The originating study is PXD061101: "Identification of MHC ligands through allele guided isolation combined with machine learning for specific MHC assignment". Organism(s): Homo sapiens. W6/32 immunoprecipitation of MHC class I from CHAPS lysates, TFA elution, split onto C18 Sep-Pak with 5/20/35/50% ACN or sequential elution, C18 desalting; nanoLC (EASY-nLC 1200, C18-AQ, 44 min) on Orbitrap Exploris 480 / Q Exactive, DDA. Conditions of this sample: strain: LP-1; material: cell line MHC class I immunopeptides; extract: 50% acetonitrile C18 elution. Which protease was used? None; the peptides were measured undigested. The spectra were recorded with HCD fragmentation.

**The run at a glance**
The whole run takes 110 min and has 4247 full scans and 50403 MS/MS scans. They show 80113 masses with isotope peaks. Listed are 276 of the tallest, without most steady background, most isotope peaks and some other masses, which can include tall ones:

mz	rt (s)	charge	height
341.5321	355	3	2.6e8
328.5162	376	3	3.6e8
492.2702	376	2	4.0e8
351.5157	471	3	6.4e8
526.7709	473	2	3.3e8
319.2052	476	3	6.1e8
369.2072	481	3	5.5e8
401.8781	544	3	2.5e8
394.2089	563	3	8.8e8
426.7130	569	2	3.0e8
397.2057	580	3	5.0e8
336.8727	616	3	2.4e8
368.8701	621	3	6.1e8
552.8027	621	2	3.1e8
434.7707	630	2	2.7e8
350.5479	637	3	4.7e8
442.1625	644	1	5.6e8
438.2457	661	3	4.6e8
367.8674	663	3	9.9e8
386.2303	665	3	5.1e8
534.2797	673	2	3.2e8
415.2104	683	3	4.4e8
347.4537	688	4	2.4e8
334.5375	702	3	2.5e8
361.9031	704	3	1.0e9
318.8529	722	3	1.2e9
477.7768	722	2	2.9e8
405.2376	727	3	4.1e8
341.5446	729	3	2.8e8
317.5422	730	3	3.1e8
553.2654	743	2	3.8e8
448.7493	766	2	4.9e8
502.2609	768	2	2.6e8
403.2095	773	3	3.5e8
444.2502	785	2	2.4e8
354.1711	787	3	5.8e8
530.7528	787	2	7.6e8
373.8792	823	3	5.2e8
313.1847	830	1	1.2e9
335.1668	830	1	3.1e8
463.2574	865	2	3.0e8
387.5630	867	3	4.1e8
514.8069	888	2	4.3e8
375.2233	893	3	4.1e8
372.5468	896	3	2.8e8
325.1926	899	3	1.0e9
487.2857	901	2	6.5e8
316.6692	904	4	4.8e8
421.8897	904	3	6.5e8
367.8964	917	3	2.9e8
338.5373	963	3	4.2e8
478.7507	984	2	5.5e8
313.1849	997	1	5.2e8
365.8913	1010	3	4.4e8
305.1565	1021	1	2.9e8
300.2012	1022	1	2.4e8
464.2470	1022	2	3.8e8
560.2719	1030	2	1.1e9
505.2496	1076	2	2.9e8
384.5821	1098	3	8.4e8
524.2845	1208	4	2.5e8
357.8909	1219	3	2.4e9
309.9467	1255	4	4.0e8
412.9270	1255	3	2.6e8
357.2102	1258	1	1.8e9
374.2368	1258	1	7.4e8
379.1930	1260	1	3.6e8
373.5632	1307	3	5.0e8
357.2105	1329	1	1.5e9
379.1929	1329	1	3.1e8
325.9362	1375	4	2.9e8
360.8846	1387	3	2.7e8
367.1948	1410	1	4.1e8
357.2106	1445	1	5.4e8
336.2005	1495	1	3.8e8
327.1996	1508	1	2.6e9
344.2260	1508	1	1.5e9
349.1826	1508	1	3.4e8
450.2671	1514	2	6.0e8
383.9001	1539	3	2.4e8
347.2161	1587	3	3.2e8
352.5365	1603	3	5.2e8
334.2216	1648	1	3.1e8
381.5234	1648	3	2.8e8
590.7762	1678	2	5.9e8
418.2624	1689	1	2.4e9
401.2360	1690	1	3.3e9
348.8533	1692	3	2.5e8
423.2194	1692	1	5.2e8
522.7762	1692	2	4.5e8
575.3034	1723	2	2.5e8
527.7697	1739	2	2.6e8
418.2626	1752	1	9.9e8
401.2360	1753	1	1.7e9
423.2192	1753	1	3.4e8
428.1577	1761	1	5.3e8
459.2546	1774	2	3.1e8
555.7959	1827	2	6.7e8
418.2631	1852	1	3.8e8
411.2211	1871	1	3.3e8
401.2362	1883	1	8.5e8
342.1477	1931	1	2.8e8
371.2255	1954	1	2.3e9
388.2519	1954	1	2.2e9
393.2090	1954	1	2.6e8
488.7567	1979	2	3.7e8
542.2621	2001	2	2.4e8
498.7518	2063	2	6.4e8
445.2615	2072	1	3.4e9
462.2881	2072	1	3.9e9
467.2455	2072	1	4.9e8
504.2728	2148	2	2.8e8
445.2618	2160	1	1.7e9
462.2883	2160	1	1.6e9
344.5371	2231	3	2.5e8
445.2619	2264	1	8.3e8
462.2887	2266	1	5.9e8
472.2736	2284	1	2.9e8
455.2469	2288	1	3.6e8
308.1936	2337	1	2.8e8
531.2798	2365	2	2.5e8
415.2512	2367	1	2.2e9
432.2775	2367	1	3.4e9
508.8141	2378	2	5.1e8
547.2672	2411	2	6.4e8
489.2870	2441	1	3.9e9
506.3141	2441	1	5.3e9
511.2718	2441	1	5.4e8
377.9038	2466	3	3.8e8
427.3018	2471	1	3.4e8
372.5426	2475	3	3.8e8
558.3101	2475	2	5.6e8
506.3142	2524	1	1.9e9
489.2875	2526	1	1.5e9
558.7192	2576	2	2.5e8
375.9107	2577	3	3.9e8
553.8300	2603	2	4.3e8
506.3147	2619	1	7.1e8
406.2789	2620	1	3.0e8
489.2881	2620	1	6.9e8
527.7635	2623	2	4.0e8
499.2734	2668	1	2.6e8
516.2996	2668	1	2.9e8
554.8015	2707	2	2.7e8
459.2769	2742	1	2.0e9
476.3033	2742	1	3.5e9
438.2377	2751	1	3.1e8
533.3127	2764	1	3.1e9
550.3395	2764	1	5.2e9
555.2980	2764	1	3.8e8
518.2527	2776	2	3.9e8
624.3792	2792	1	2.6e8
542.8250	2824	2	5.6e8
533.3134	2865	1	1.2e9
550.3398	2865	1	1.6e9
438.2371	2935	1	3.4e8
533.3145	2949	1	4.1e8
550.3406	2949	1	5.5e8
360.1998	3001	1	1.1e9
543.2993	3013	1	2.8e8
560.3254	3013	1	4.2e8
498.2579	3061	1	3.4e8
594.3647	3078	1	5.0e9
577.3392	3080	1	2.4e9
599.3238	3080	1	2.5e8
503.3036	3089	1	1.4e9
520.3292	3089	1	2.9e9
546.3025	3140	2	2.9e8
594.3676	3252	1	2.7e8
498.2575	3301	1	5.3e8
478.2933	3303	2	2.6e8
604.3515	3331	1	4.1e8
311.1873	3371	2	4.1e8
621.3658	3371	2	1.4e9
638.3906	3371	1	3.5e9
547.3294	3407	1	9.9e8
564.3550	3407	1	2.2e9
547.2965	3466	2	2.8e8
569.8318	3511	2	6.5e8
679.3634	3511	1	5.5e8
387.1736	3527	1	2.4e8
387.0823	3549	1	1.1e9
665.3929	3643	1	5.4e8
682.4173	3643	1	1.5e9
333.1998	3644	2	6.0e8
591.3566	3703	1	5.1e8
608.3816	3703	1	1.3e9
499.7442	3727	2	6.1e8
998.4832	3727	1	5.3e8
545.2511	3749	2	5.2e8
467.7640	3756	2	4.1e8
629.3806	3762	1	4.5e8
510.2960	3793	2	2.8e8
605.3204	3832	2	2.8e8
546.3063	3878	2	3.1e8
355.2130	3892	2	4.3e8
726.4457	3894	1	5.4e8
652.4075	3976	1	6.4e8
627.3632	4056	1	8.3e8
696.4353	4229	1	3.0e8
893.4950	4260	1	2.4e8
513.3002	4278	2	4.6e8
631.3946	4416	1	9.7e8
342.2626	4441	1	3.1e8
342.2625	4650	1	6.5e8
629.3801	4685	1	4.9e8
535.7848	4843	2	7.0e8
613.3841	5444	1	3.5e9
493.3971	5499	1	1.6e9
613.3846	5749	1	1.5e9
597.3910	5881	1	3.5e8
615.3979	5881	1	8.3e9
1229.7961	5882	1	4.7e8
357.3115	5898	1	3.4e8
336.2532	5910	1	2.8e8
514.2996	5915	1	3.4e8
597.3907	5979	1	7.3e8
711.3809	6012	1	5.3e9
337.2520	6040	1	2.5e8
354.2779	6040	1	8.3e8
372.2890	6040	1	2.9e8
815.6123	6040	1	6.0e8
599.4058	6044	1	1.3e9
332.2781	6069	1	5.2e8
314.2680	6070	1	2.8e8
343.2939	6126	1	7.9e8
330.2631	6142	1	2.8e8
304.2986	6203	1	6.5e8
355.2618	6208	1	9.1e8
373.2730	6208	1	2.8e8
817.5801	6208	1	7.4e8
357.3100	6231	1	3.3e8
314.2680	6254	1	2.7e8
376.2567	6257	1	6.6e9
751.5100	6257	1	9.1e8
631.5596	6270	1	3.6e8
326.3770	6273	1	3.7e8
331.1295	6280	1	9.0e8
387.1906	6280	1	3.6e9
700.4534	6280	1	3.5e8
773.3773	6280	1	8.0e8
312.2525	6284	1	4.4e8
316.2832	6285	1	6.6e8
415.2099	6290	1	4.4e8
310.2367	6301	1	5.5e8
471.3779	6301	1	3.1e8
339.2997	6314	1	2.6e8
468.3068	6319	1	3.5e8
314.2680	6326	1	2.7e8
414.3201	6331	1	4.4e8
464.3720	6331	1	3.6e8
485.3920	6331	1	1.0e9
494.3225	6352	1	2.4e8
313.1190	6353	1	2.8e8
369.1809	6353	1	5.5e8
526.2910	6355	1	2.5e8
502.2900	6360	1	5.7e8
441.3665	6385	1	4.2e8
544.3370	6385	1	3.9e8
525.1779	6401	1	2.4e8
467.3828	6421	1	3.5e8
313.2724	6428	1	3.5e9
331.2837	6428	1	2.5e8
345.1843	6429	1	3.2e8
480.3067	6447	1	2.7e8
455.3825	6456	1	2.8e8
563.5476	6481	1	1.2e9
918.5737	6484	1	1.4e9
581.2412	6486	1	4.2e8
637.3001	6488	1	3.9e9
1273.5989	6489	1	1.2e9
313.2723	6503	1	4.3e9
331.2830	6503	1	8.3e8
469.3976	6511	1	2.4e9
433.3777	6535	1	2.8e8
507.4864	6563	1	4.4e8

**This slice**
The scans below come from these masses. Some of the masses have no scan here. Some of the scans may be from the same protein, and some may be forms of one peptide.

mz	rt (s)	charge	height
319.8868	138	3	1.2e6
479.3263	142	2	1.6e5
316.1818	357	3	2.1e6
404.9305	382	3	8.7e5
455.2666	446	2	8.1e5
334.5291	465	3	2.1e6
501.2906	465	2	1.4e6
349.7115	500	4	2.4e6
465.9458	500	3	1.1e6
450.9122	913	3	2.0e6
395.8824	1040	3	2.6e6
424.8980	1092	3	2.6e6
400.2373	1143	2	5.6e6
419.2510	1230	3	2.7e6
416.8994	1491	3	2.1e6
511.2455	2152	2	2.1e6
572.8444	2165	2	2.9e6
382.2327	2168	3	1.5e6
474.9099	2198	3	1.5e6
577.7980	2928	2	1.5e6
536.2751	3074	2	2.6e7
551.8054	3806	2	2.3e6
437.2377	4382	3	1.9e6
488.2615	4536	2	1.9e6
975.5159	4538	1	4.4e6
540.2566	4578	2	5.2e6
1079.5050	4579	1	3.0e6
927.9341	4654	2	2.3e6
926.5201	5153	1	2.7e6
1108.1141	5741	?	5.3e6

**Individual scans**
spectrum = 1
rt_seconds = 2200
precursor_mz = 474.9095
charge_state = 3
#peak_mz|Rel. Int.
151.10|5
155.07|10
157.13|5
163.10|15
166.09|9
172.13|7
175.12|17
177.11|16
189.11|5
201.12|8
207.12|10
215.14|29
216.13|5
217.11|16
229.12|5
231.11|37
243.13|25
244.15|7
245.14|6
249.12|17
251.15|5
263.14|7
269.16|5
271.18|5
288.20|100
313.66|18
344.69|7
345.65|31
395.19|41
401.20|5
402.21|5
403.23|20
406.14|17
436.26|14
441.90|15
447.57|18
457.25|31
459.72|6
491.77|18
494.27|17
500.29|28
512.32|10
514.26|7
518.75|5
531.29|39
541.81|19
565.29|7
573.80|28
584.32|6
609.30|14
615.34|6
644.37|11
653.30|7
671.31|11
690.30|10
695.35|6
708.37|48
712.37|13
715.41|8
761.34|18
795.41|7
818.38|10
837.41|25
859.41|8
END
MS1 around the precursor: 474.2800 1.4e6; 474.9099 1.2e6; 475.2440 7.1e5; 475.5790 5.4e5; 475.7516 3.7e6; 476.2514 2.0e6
Peptide call: EFM(+15.99)QRALQDLR
Confidence: 99%
Protein: NELL2-interacting cell ontogeny regulator 1 (NICOL1, Q5BLP8)
Identified fragments: 175.12 is y1 | 201.12 is internal DL-CO | 229.12 is internal DL | 249.12 is a2 | 271.18 is y2-NH3 | 288.20 is y2 | 345.65 is b5-H2O^2 | 403.23 is y3 | 406.14 is b3-H2O | 436.26 is y7^2 | 491.77 is y8-NH3^2 | 500.29 is y8^2 | 514.26 is y4-NH3 | 531.29 is y4 | 541.81 is y9-CH4SO^2 | 565.29 is y9-NH3^2 | 573.80 is y9^2 | 644.37 is y5 | 690.30 is b5-H2O | 715.41 is y6 | 761.34 is b6-H2O

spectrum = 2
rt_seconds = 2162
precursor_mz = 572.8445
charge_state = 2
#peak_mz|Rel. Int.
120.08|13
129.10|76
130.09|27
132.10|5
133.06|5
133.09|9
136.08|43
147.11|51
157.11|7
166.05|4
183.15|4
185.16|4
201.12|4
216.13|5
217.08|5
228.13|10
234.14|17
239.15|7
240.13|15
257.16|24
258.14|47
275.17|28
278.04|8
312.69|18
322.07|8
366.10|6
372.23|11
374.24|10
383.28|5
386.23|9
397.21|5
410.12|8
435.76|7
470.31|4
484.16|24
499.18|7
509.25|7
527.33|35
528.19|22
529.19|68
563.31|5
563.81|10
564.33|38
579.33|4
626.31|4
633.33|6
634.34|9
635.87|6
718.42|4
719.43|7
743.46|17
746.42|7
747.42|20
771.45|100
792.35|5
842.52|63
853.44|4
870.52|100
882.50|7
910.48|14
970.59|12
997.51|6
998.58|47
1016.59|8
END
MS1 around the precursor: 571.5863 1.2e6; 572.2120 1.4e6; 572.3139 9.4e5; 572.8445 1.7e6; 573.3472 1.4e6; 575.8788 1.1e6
Peptide call: RILSGPFVQK
Confidence: 99%
Protein: Trifunctional purine biosynthetic protein adenosine-3 (GART, P22102)
Identified fragments: 120.08 is immonium F | 129.10 is y1-H2O | 130.09 is y1-NH3 | 147.11 is y1 | 201.12 is internal LS | 228.13 is internal VQ | 257.16 is y2-H2O | 258.14 is y2-NH3 | 275.17 is y2 | 312.69 is b6^2 | 374.24 is y3 | 383.28 is b3 | 386.23 is b7^2 | 435.76 is b8^2 | 470.31 is b4 | 527.33 is b5 | 564.33 is precursor-NH3^2 | 743.46 is a7 | 771.45 is b7 | 842.52 is a8 | 870.52 is b8 | 970.59 is a9 | 998.58 is b9

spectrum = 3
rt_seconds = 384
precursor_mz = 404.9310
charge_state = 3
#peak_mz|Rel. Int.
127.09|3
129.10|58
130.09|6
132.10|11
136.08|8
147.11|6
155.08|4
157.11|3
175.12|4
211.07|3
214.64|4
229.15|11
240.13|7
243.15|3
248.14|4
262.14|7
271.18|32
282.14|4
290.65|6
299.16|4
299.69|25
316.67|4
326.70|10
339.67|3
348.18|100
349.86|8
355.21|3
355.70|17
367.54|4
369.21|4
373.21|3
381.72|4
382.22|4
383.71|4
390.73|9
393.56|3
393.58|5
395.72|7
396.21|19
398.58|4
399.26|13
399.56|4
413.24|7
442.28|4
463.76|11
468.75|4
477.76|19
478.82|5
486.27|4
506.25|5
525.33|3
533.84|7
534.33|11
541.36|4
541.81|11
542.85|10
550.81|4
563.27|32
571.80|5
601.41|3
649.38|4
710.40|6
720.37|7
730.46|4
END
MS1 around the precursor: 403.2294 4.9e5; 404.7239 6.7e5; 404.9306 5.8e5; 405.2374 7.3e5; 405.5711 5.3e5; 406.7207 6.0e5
Peptide call: KQLIEKRIGK
Confidence: 90%
Protein: General vesicular transport factor p115 (USO1, O60763)
Identified fragments: 129.10 is y1-H2O | 130.09 is y1-NH3 | 147.11 is y1 | 240.13 is b2-NH3 | 478.82 is y8^2 | 525.33 is b9-NH3^2 | 533.84 is b9^2 | 534.33 is y9-NH3^2 | 542.85 is y9^2 | 601.41 is y5 | 730.46 is y6

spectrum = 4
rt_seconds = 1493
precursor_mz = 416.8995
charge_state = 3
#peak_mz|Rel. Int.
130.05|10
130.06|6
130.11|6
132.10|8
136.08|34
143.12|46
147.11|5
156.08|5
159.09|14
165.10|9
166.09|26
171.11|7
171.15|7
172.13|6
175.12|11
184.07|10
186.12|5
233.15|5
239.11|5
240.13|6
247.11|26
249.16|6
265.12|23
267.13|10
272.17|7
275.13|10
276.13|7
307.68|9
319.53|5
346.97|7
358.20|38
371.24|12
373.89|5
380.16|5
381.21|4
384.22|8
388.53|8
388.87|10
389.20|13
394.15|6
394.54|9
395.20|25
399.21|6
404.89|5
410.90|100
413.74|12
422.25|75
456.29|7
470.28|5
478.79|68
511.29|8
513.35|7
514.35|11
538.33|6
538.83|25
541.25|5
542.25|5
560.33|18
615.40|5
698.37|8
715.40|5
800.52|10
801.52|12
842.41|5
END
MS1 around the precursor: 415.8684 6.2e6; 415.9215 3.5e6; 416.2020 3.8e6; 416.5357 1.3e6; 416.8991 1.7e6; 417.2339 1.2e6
Peptide call: EYIKTWRPR
Confidence: 99%
Protein: RAC-beta serine/threonine-protein kinase (AKT2, P31751) (or a close relative)
Identified fragments: 136.08 is immonium Y | 159.09 is immonium W | 175.12 is y1 | 265.12 is a2 | 272.17 is y2 | 307.68 is y4^2 | 319.53 is y7^3 | 358.20 is y5^2 | 410.90 is precursor-H2O^3 | 413.74 is y6-NH3^2 | 422.25 is y6^2 | 470.28 is y7-NH3^2 | 478.79 is y7^2 | 560.33 is y8^2 | 698.37 is y5-NH3 | 715.40 is y5

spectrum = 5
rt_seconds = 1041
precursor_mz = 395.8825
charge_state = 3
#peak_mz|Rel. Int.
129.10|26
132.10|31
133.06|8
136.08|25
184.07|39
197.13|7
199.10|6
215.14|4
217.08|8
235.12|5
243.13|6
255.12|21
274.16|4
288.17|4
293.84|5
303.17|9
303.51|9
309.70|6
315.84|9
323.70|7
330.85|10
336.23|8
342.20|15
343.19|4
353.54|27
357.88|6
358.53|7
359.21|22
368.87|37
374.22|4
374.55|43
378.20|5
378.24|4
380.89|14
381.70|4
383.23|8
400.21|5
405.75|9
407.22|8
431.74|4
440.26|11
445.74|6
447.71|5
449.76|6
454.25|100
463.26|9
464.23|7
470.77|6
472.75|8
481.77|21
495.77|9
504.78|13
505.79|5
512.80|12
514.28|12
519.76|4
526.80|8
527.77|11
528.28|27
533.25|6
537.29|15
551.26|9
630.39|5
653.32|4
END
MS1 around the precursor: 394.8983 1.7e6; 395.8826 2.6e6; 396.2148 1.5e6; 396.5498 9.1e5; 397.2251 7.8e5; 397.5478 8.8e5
Peptide call: RPRHVFNM(+15.99)L
Confidence: 95%
Protein: Amyloid-beta precursor protein (APP, P05067)
Identified fragments: 132.10 is y1 | 215.14 is y2-CH4SO | 274.16 is b4^2 | 323.70 is b5^2 | 374.55 is precursor-CH4SO^3 | 445.74 is b7-NH3^2 | 454.25 is b7^2 | 527.77 is b8^2

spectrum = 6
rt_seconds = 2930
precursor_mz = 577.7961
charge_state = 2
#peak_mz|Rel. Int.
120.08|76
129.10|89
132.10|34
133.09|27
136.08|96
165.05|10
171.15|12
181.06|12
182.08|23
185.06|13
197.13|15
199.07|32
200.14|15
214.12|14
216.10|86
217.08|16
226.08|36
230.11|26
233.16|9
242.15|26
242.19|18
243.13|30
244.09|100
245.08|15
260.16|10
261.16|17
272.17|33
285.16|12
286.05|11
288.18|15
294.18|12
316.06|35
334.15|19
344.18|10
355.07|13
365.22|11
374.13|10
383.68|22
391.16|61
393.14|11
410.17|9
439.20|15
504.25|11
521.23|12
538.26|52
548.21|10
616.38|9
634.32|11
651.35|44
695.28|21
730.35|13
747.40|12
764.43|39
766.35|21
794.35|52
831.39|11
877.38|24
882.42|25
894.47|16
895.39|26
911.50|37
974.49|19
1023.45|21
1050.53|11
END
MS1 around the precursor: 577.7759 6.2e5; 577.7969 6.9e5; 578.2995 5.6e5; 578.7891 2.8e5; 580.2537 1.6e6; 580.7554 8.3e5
Peptide call: NEFLLKNNY
Confidence: 99%
Protein: RAB11-binding protein RELCH (RELCH, Q9P260)
Identified fragments: 120.08 is immonium F | 136.08 is immonium Y | 182.08 is y1 | 216.10 is a2 | 226.08 is b2-H2O | 233.16 is internal FL-CO | 242.19 is internal LK | 244.09 is b2 | 261.16 is internal FL | 374.13 is b3-NH3 | 391.16 is b3 | 393.14 is y3-NH3 | 410.17 is y3 | 504.25 is b4 | 521.23 is y4-NH3 | 538.26 is y4 | 634.32 is y5-NH3 | 651.35 is y5 | 747.40 is y6-NH3 | 764.43 is y6 | 894.47 is y7-NH3 | 911.50 is y7
Apparently also in the isolation window: DEM(+15.99)RFVTQI (2+), giving 132.10 is y1 | 245.08 is b2 | 260.16 is y2 | 548.21 is b4 | 695.28 is b5 | 794.35 is b6 | 895.39 is b7 | 1023.45 is b8

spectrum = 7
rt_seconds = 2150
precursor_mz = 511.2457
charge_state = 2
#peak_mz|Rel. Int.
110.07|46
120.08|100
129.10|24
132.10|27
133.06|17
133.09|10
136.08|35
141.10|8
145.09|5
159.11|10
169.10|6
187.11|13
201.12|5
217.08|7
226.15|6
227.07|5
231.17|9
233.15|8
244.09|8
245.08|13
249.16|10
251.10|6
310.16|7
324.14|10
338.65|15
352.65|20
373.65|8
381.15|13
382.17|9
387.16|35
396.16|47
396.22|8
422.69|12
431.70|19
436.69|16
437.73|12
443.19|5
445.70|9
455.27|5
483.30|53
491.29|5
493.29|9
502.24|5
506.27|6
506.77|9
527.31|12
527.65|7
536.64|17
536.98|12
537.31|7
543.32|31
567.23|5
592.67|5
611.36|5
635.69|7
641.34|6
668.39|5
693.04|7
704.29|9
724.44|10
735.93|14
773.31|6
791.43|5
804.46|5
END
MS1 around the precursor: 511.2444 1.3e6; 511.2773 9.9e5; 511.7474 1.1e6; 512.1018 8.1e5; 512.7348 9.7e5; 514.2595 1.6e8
Peptide call: DQHWHSVL
Confidence: 99%
Protein: Contactin-associated protein-like 4 (CNTNAP4, Q9C0A0) (or a close relative)
Identified fragments: 110.07 is immonium H | 132.10 is y1 | 227.07 is b2-NH3 | 231.17 is y2 | 244.09 is b2 | 352.65 is b5^2 | 381.15 is b3 | 387.16 is b6-H2O^2 | 396.16 is b6^2 | 436.69 is b7-H2O^2 | 445.70 is b7^2 | 455.27 is y4 | 502.24 is precursor-H2O^2 | 567.23 is b4 | 641.34 is y5 | 704.29 is b5 | 773.31 is b6-H2O

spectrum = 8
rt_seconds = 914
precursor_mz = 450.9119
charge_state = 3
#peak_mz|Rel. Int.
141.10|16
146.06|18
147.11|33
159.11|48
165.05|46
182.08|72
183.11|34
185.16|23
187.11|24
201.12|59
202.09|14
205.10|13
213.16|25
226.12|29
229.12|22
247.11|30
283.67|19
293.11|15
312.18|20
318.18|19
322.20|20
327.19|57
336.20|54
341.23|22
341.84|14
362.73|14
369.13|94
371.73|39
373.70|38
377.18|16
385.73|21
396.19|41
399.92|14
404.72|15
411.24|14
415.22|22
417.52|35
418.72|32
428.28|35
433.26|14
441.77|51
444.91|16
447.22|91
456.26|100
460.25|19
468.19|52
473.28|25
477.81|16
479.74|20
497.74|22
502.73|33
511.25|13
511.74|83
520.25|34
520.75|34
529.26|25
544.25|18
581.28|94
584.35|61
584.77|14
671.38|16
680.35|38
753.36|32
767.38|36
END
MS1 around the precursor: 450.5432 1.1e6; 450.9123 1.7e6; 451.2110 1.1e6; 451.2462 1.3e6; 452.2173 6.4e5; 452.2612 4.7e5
Peptide call: RRASLSVQDRY
Confidence: 80%
Protein: Protein mono-ADP-ribosyltransferase PARP10 (PARP10, Q53GL7), if the peptide is right
Identified fragments: 182.08 is y1 | 283.67 is b5-H2O^2 | 327.19 is b6-H2O^2 | 336.20 is b6^2 | 385.73 is b7^2 | 444.91 is precursor-H2O^3 | 511.25 is y9-NH3^2 | 581.28 is y4 | 671.38 is b6 | 680.35 is y5 | 767.38 is y6

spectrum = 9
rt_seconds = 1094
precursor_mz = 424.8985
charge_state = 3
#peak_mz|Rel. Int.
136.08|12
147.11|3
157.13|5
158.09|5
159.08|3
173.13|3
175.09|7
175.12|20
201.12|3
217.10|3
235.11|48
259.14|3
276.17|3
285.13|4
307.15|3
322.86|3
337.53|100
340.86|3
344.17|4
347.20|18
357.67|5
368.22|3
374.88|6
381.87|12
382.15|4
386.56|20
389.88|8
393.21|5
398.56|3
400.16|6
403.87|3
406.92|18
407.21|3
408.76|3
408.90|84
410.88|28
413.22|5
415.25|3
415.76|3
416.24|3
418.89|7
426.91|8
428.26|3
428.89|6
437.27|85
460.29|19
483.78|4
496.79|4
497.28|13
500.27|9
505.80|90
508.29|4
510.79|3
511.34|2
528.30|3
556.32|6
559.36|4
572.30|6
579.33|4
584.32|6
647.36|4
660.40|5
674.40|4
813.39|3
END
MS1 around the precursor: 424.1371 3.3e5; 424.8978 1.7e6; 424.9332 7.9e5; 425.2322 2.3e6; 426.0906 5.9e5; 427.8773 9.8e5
Peptide call: DFHGRTVIATR
Confidence: 99%
Protein: Collagen alpha-1(XIX) chain (COL19A1, Q14993)
Identified fragments: 158.09 is y1-NH3 | 173.13 is internal TV-CO | 175.12 is y1 | 201.12 is internal TV | 235.11 is a2 | 259.14 is y2-NH3 | 285.13 is internal FH | 307.15 is b5^2 | 337.53 is y9^3 | 347.20 is y3 | 357.67 is b6^2 | 382.15 is b3-H2O | 386.56 is y10^3 | 400.16 is b3 | 407.21 is b7^2 | 408.76 is y7^2 | 418.89 is precursor-H2O^3 | 428.26 is y8-H2O^2 | 437.27 is y8^2 | 460.29 is y4 | 496.79 is y9-H2O^2 | 497.28 is y9-NH3^2 | 505.80 is y9^2 | 559.36 is y5 | 579.33 is y10^2 | 660.40 is y6 | 813.39 is b7

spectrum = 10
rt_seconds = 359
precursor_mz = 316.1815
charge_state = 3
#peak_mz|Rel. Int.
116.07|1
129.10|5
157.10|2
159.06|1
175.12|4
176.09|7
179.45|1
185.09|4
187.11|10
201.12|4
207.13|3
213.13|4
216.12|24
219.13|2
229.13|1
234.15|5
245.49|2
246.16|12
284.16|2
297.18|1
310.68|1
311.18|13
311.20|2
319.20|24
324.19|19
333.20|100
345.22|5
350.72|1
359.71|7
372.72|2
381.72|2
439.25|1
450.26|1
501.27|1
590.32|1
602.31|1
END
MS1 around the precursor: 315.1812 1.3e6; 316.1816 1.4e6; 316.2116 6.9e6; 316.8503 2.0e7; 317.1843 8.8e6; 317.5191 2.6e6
Peptide call: DLKGSTVAR
Confidence: 90%
Protein: Phosphatidylinositol 5-phosphate 4-kinase type-2 alpha (PIP4K2A, P48426) (or a close relative)
Identified fragments: 175.12 is y1 | 201.12 is a2 | 229.13 is y2-NH3 | 246.16 is y2 | 345.22 is y3 | 359.71 is y7^2 | 501.27 is b5 | 590.32 is y6 | 602.31 is b6

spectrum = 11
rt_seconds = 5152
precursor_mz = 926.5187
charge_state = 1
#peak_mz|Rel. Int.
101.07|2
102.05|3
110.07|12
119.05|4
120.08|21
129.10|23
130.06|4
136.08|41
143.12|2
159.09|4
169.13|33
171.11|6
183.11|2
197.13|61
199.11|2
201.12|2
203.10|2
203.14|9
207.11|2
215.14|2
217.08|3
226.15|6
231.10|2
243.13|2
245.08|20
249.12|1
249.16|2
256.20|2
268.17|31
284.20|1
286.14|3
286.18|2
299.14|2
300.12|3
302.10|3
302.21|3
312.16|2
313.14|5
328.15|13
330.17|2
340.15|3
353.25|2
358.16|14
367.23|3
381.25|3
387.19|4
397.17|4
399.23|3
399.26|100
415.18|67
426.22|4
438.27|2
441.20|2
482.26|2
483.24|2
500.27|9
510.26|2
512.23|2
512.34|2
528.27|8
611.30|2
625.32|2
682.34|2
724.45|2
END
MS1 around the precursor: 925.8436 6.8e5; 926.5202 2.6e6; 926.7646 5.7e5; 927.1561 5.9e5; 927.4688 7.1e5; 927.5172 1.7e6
Peptide call: DEIGIPVAL
Confidence: 95%
Protein: Signal peptide peptidase-like 2B (SPPL2B, Q8TCT7)
Identified fragments: 102.05 is immonium E | 203.14 is y2 | 217.08 is a2 | 245.08 is b2 | 268.17 is internal GIP | 284.20 is y3-H2O | 302.21 is y3 | 330.17 is a3 | 358.16 is b3 | 367.23 is internal GIPV | 381.25 is y4-H2O | 387.19 is a4 | 397.17 is b4-H2O | 399.26 is y4 | 415.18 is b4 | 500.27 is a5 | 510.26 is b5-H2O | 512.34 is y5 | 528.27 is b5 | 625.32 is b6

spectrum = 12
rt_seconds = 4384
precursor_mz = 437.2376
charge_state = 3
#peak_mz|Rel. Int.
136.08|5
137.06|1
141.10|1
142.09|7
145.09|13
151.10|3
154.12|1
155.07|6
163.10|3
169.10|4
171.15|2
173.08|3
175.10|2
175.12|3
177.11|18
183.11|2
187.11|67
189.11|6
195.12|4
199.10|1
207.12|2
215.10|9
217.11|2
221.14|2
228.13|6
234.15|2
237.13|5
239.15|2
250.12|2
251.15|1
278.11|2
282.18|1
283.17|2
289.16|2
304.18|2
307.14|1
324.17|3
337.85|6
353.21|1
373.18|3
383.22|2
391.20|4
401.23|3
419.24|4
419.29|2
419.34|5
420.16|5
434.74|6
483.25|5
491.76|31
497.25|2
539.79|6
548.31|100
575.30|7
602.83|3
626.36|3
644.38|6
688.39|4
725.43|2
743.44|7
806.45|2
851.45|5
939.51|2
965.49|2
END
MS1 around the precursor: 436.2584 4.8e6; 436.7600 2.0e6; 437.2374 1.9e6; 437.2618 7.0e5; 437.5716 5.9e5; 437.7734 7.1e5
Peptide call: DVLNYIFRNR
Confidence: 99%
Protein: Collagen alpha-1(XIX) chain (COL19A1, Q14993)
Identified fragments: 136.08 is immonium Y | 145.09 is y2^2 | 175.12 is y1 | 187.11 is a2 | 215.10 is b2 | 228.13 is internal LN | 250.12 is internal NY-CO | 278.11 is internal NY | 289.16 is y2 | 353.21 is y5^2 | 391.20 is internal LNY | 434.74 is y6^2 | 483.25 is y7-NH3^2 | 491.76 is y7^2 | 539.79 is y8-NH3^2 | 548.31 is y8^2 | 575.30 is y4-NH3 | 688.39 is y5-NH3 | 851.45 is y6-NH3 | 965.49 is y7-NH3

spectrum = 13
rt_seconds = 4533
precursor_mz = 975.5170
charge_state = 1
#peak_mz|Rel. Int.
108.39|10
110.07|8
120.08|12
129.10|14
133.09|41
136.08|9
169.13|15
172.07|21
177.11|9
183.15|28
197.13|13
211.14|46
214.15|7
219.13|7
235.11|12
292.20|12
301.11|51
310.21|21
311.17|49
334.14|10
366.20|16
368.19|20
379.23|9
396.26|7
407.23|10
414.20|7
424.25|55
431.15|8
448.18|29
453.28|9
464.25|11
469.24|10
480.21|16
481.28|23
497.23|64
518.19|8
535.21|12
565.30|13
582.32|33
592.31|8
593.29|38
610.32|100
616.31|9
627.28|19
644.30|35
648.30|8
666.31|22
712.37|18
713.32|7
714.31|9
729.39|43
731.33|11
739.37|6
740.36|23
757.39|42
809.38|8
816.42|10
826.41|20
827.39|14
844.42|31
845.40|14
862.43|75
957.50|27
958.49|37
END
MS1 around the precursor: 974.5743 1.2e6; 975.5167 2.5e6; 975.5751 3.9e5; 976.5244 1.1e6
Peptide call: LPVNGEFSL
Confidence: 99%
Protein: Amyloid-beta precursor protein (APP, P05067)
Identified fragments: 120.08 is immonium F | 169.13 is internal PV-CO | 172.07 is internal NG | 183.15 is a2 | 197.13 is internal PV | 211.14 is b2 | 219.13 is y2 | 235.11 is internal FS | 301.11 is internal NGE | 310.21 is b3 | 311.17 is internal PVN | 334.14 is internal GEF | 366.20 is y3 | 368.19 is internal PVNG | 396.26 is a4 | 407.23 is b4-NH3 | 424.25 is b4 | 448.18 is internal NGEF | 453.28 is a5 | 464.25 is b5-NH3 | 481.28 is b5 | 497.23 is internal PVNGE | 582.32 is a6 | 592.31 is b6-H2O | 593.29 is b6-NH3 | 610.32 is b6 | 644.30 is internal PVNGEF | 648.30 is y6-H2O | 666.31 is y6 | 729.39 is a7 | 739.37 is b7-H2O | 740.36 is b7-NH3 | 757.39 is b7 | 816.42 is a8 | 826.41 is b8-H2O | 827.39 is b8-NH3 | 844.42 is b8 | 845.40 is y8-NH3 | 862.43 is y8 | 957.50 is precursor-H2O | 958.49 is precursor-NH3

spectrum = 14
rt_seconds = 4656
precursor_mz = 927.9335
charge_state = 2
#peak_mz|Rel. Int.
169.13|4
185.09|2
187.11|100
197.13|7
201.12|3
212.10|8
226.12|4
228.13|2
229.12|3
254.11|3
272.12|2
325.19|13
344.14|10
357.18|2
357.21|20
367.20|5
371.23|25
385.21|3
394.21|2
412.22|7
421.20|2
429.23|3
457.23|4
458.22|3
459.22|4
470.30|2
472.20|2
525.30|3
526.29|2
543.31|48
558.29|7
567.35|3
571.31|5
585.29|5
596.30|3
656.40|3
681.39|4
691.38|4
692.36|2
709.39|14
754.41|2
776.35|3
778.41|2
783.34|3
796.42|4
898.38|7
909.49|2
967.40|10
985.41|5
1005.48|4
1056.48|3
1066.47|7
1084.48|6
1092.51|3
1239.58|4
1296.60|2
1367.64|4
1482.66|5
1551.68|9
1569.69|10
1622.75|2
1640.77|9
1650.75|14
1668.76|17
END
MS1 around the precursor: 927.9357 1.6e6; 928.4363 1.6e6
Peptide call: LDDLQPWHSFGADSVPA
Confidence: 99%
Protein: Amyloid-beta precursor protein (APP, P05067)
Identified fragments: 169.13 is internal VP-CO | 187.11 is y2 | 197.13 is internal VP | 201.12 is a2 | 226.12 is internal QP | 229.12 is b2 | 344.14 is b3 | 357.18 is internal DLQ | 421.20 is internal PWH | 429.23 is a4 | 457.23 is b4 | 472.20 is internal DDLQ | 585.29 is b5 | 776.35 is b14-H2O^2 | 1005.48 is b8 | 1092.51 is b9 | 1239.58 is b10 | 1296.60 is b11 | 1367.64 is b12 | 1482.66 is b13 | 1551.68 is b14-H2O | 1569.69 is b14 | 1640.77 is a15 | 1650.75 is b15-H2O | 1668.76 is b15

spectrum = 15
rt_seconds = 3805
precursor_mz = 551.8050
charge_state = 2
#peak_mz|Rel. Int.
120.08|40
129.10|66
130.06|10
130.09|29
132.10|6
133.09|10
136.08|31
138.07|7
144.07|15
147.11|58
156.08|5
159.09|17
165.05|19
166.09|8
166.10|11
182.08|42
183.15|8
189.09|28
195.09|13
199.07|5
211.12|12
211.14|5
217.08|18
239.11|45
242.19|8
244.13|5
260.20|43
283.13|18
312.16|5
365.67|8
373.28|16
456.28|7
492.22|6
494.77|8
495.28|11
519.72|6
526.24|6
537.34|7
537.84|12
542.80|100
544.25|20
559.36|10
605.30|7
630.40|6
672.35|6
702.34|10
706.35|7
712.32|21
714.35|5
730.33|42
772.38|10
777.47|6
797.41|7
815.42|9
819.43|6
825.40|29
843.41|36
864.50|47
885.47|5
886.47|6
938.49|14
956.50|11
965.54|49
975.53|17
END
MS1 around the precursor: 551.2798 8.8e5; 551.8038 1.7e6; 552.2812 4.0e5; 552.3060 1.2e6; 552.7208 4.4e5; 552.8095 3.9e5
Peptide call: HTSFAWLLK
Confidence: 99%
Protein: Folliculin (FLCN, Q8NFG4)
Identified fragments: 120.08 is immonium F | 129.10 is y1-H2O | 130.09 is y1-NH3 | 147.11 is y1 | 159.09 is immonium W | 189.09 is internal TS | 211.12 is a2 | 239.11 is b2 | 242.19 is y2-H2O | 260.20 is y2 | 365.67 is b6^2 | 373.28 is y3 | 492.22 is internal SFAW | 526.24 is b5-H2O | 542.80 is precursor-H2O^2 | 544.25 is b5 | 559.36 is y4 | 630.40 is y5 | 702.34 is a6 | 712.32 is b6-H2O | 730.33 is b6 | 777.47 is y6 | 815.42 is a7 | 825.40 is b7-H2O | 843.41 is b7 | 864.50 is y7 | 938.49 is b8-H2O | 956.50 is b8 | 965.54 is y8

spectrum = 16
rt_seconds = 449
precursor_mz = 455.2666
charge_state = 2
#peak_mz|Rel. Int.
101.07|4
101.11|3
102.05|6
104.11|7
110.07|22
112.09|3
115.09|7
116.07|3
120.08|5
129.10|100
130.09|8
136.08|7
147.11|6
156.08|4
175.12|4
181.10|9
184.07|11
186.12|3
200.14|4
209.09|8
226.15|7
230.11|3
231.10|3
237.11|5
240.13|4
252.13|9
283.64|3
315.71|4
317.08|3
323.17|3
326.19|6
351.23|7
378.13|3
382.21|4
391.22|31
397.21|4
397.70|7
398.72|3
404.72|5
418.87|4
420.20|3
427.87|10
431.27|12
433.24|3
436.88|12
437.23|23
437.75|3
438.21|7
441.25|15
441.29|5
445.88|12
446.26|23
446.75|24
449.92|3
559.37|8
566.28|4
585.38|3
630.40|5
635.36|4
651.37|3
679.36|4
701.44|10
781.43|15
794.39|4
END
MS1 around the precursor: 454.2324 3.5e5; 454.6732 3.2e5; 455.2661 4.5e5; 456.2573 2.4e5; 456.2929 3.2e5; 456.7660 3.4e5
Peptide call: (-17.03)-QPAAKRQK
Confidence: 95%
Protein: Metastasis-associated protein MTA2 (MTA2, O94776)
Identified fragments: 101.07 is immonium Q | 101.11 is immonium K | 112.09 is immonium R-NH3 | 129.10 is y1-H2O | 130.09 is y1-NH3 | 147.11 is y1 | 181.10 is a2 | 209.09 is b2 | 240.13 is b5^2 | 252.13 is a3 | 315.71 is y5^2 | 351.23 is y6^2 | 382.21 is b7^2 | 431.27 is y3 | 446.26 is precursor-H2O^2 | 446.75 is precursor-NH3^2 | 559.37 is y4 | 630.40 is y5 | 635.36 is b6 | 701.44 is y6

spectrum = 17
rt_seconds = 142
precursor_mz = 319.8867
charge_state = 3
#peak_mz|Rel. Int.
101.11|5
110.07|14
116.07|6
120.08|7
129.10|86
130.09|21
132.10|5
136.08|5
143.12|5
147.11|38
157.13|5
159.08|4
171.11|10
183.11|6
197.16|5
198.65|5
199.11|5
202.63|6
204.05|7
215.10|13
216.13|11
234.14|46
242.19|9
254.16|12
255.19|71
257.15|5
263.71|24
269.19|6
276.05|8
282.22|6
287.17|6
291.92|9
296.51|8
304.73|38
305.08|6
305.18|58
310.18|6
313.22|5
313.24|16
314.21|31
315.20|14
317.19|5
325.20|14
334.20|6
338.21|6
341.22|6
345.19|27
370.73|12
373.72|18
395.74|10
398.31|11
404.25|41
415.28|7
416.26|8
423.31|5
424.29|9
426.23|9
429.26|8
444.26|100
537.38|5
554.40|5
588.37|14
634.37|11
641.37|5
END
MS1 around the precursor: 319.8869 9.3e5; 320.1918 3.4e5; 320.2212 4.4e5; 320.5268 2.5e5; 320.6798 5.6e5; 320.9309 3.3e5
Peptide call: KLKAIVASK
Confidence: 99%
Protein: Ubiquitin carboxyl-terminal hydrolase 19 (USP19, O94966)
Identified fragments: 101.11 is a1 | 129.10 is y1-H2O | 130.09 is y1-NH3 | 147.11 is y1 | 202.63 is y4^2 | 216.13 is y2-H2O | 234.14 is y2 | 242.19 is b2 | 269.19 is b5-NH3^2 | 287.17 is y3-H2O | 305.18 is y3 | 313.22 is internal LKA | 314.21 is precursor-NH3^3 | 404.25 is y4 | 415.28 is y8^2 | 423.31 is b4-H2O | 424.29 is b4-NH3 | 537.38 is b5-NH3 | 554.40 is b5 | 588.37 is y6

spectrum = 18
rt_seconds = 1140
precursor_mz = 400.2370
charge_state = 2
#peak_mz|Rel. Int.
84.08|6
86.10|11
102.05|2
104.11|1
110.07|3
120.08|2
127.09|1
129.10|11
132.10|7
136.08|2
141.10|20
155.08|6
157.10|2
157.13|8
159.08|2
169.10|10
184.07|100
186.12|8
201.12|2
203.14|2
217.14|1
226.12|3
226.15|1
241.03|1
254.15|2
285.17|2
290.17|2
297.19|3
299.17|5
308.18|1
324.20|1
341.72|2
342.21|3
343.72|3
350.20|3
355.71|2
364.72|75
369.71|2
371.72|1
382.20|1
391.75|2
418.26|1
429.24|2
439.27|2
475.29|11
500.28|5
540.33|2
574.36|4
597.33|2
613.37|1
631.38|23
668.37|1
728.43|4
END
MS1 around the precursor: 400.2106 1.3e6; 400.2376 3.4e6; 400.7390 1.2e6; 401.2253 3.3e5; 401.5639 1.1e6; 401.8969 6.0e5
Peptide call: APGVGKSAL
Confidence: 99%
Protein: GTP-binding protein RAD (RRAD, P55042)
Identified fragments: 84.08 is immonium K-NH3 | 86.10 is immonium L/I | 127.09 is internal PG-CO | 129.10 is internal GV-CO | 132.10 is y1 | 141.10 is a2 | 155.08 is internal PG | 157.10 is internal GV | 159.08 is internal SA | 169.10 is b2 | 186.12 is internal GK | 201.12 is y4-NH3^2 | 203.14 is y2 | 226.12 is b3 | 254.15 is internal PGV | 290.17 is y3 | 299.17 is b7^2 | 342.21 is internal GVGK | 355.71 is y8-H2O^2 | 364.72 is y8^2 | 418.26 is y4 | 439.27 is internal PGVGK | 475.29 is y5 | 574.36 is y6 | 597.33 is b7 | 613.37 is y7-H2O | 631.38 is y7 | 668.37 is b8 | 728.43 is y8

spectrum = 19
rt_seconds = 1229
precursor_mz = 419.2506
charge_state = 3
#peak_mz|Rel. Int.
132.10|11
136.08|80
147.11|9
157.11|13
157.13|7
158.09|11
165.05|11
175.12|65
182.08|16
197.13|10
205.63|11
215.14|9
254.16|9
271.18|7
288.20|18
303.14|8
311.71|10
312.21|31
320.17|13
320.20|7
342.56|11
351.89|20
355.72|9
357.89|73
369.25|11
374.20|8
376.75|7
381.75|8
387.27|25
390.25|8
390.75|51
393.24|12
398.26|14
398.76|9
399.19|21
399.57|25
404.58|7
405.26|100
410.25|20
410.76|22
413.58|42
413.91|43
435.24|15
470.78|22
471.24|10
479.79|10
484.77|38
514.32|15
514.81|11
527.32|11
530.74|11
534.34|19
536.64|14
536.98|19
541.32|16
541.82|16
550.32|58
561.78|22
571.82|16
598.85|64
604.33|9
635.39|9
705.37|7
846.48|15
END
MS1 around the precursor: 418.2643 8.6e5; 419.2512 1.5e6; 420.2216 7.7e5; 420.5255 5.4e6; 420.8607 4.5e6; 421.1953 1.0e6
Peptide call: RPRPNTFVIR
Confidence: 99%
Protein: RAC-beta serine/threonine-protein kinase (AKT2, P31751)
Identified fragments: 157.11 is y1-H2O | 158.09 is y1-NH3 | 175.12 is y1 | 205.63 is b3^2 | 254.16 is b2 | 271.18 is y2-NH3 | 288.20 is y2 | 387.27 is y3 | 393.24 is b3-NH3 | 413.58 is precursor-NH3^3 | 413.91 is precursor-NH3^3 13C | 435.24 is b7^2 | 484.77 is b8^2 | 534.34 is y4 | 541.32 is b9^2 | 541.82 is b9^2 13C | 550.32 is y9^2 | 604.33 is b5-NH3 | 635.39 is y5 | 846.48 is y7

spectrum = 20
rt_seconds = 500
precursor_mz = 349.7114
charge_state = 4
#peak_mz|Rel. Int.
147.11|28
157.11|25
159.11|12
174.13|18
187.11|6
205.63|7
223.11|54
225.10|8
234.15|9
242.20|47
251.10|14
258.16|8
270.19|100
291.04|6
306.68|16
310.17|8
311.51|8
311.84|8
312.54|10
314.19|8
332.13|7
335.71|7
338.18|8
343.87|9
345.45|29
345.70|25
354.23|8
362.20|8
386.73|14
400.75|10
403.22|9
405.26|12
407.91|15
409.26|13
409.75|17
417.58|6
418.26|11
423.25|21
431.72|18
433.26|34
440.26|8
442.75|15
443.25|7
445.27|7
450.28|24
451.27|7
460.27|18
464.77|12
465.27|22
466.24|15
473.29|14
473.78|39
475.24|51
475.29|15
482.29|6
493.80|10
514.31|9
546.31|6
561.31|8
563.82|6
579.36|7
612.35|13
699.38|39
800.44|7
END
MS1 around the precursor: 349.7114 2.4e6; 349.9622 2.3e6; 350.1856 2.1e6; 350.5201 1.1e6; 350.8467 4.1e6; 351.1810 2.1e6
Peptide call: RIYQQKRLYK
Confidence: 99%
Protein: Contactin-associated protein-like 4 (CNTNAP4, Q9C0A0)
Identified fragments: 147.11 is y1 | 242.20 is a2 | 270.19 is b2 | 310.17 is y2 | 345.45 is precursor-NH3^4 | 345.70 is precursor-NH3^4 13C | 354.23 is y5^2 | 405.26 is a3 | 409.75 is y6-NH3^2 | 418.26 is y6^2 | 433.26 is b3 | 473.78 is y7-NH3^2 | 482.29 is y7^2 | 561.31 is b4 | 563.82 is y8^2 | 579.36 is y4 | 800.44 is b6-NH3

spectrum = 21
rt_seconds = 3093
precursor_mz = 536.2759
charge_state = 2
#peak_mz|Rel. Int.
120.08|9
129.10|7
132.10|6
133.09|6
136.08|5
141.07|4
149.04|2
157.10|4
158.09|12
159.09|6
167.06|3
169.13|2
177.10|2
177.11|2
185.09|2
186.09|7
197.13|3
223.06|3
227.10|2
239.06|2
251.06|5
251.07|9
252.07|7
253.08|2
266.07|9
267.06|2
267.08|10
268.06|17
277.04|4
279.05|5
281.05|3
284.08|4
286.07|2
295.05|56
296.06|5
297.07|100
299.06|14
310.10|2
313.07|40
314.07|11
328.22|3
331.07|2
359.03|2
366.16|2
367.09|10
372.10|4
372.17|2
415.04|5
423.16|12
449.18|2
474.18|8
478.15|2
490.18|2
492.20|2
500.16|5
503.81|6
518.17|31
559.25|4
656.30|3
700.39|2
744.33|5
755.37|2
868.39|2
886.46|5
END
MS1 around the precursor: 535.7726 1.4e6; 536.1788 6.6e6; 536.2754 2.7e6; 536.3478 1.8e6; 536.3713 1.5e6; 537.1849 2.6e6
Peptide call: NAWDKEPVL
Confidence: 90%
Protein: NADH dehydrogenase [ubiquinone] 1 alpha subcomplex subunit 3 (NDUFA3, O95167)
Identified fragments: 132.10 is y1 | 158.09 is a2 | 159.09 is immonium W | 186.09 is b2 | 328.22 is y3 | 372.17 is b3 | 700.39 is y6 | 744.33 is b6 | 886.46 is y7

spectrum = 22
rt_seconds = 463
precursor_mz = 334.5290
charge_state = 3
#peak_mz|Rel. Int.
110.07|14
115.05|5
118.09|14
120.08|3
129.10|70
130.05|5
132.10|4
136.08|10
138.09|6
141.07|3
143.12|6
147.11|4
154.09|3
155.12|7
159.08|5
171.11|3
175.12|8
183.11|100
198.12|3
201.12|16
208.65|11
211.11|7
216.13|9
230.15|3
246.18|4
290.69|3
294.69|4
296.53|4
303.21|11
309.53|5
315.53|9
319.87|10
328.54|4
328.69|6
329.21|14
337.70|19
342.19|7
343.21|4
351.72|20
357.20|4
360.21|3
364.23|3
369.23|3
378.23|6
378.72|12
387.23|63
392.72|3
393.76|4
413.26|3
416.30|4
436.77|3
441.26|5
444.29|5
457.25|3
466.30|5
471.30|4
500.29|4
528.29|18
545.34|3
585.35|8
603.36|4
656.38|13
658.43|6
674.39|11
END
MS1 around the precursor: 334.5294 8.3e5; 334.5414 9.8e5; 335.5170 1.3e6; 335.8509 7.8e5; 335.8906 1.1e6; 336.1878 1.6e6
Peptide call: EVANRVSKV
Confidence: 98%
Protein: Glypican-6 (GPC6, Q9Y625)
Identified fragments: 118.09 is y1 | 201.12 is a2 | 211.11 is b2-H2O | 246.18 is y2 | 294.69 is y5^2 | 342.19 is internal ANR | 343.21 is y6-NH3^2 | 351.72 is y6^2 | 378.23 is y7-H2O^2 | 378.72 is y7-NH3^2 | 387.23 is y7^2 | 436.77 is y8^2 | 441.26 is internal VANR | 457.25 is internal NRVS | 471.30 is internal RVSK

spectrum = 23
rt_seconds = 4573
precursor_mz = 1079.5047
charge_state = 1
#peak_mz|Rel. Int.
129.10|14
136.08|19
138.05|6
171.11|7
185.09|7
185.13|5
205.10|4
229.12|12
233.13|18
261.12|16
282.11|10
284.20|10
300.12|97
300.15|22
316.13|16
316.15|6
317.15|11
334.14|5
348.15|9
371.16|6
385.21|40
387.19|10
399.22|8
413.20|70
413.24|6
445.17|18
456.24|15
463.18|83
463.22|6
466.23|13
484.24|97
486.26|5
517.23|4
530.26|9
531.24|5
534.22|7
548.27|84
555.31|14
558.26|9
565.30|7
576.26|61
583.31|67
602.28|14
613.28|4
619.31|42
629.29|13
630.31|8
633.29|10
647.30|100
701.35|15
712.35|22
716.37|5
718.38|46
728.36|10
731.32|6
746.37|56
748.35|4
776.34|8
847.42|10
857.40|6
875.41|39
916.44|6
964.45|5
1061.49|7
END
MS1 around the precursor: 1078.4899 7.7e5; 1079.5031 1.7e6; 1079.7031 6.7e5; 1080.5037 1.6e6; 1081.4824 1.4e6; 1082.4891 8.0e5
Peptide call: YPSDIAVEW
Confidence: 99%
Protein: Immunoglobulin gamma-1 heavy chain (P0DOX5) (or a close relative)
Identified fragments: 136.08 is immonium Y | 205.10 is y1 | 233.13 is a2 | 261.12 is b2 | 282.11 is internal PSD-H2O | 284.20 is internal IAV | 300.12 is internal PSD | 300.15 is internal DIA | 316.13 is y2-H2O | 316.15 is internal SDI | 334.14 is y2 | 348.15 is b3 | 387.19 is internal SDIA | 399.22 is internal DIAV | 413.20 is internal PSDI | 413.24 is internal IAVE | 445.17 is b4-H2O | 463.18 is b4 | 484.24 is internal PSDIA | 548.27 is a5 | 558.26 is b5-H2O | 576.26 is b5 | 583.31 is internal PSDIAV | 619.31 is a6 | 629.29 is b6-H2O | 647.30 is b6 | 718.38 is a7 | 728.36 is b7-H2O | 746.37 is b7 | 847.42 is a8 | 857.40 is b8-H2O | 875.41 is b8 | 916.44 is y8 | 1061.49 is precursor-H2O

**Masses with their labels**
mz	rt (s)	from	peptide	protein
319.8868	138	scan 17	KLKAIVASK	USP19
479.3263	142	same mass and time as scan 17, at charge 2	KLKAIVASK	USP19
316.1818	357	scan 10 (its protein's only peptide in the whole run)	DLKGSTVAR	PIP4K2A (or a close relative) (rests on one peptide)
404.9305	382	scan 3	KQLIEKRIGK	USO1
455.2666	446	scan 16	(-17.03)-QPAAKRQK	MTA2
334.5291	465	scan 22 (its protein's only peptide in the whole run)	EVANRVSKV	GPC6 (rests on one peptide)
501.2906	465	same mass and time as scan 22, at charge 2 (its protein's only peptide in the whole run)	EVANRVSKV	GPC6 (rests on one peptide)
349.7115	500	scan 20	RIYQQKRLYK	CNTNAP4
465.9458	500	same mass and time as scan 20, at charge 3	RIYQQKRLYK	CNTNAP4
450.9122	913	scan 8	RRASLSVQDRY (uncertain)	PARP10, if the peptide is right
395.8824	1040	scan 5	RPRHVFNM(+15.99)L	APP
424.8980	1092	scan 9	DFHGRTVIATR	COL19A1
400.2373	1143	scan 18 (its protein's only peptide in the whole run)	APGVGKSAL	RRAD (rests on one peptide)
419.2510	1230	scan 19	RPRPNTFVIR	AKT2
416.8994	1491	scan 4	EYIKTWRPR	AKT2 (or a close relative)
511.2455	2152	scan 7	DQHWHSVL	CNTNAP4 (or a close relative)
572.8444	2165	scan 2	RILSGPFVQK	GART
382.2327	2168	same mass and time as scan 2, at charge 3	RILSGPFVQK	GART
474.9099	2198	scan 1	EFM(+15.99)QRALQDLR	NICOL1
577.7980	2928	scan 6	NEFLLKNNY	RELCH
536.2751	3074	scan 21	NAWDKEPVL	NDUFA3
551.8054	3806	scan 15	HTSFAWLLK	FLCN
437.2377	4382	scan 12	DVLNYIFRNR	COL19A1
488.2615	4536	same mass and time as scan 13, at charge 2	LPVNGEFSL	APP
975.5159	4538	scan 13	LPVNGEFSL	APP
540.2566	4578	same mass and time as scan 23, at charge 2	YPSDIAVEW	Immunoglobulin gamma-1 heavy chain (P0DOX5) (or a close relative)
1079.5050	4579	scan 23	YPSDIAVEW	Immunoglobulin gamma-1 heavy chain (P0DOX5) (or a close relative)
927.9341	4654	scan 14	LDDLQPWHSFGADSVPA	APP
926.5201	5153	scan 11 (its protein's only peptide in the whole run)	DEIGIPVAL	SPPL2B (rests on one peptide)
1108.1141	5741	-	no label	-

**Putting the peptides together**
- Scans 4 and 19: 2 peptides of RAC-beta serine/threonine-protein kinase (AKT2, P31751). These scans cover residues 17-25 and 67-76 of its 481 residues. 1 of the peptides could also come from a close relative.
- Scans 5, 13 and 14: 3 peptides of Amyloid-beta precursor protein (APP, P05067). These scans cover residues 486-494 and 607-631 of its 770 residues.
- Scans 7 and 20: 2 peptides of Contactin-associated protein-like 4 (CNTNAP4, Q9C0A0). These scans cover residues 269-276 and 1263-1272 of its 1308 residues. 1 of the peptides could also come from a close relative.
- Scans 9 and 12: 2 peptides of Collagen alpha-1(XIX) chain (COL19A1, Q14993). These scans cover residues 152-161 and 204-214 of its 1142 residues.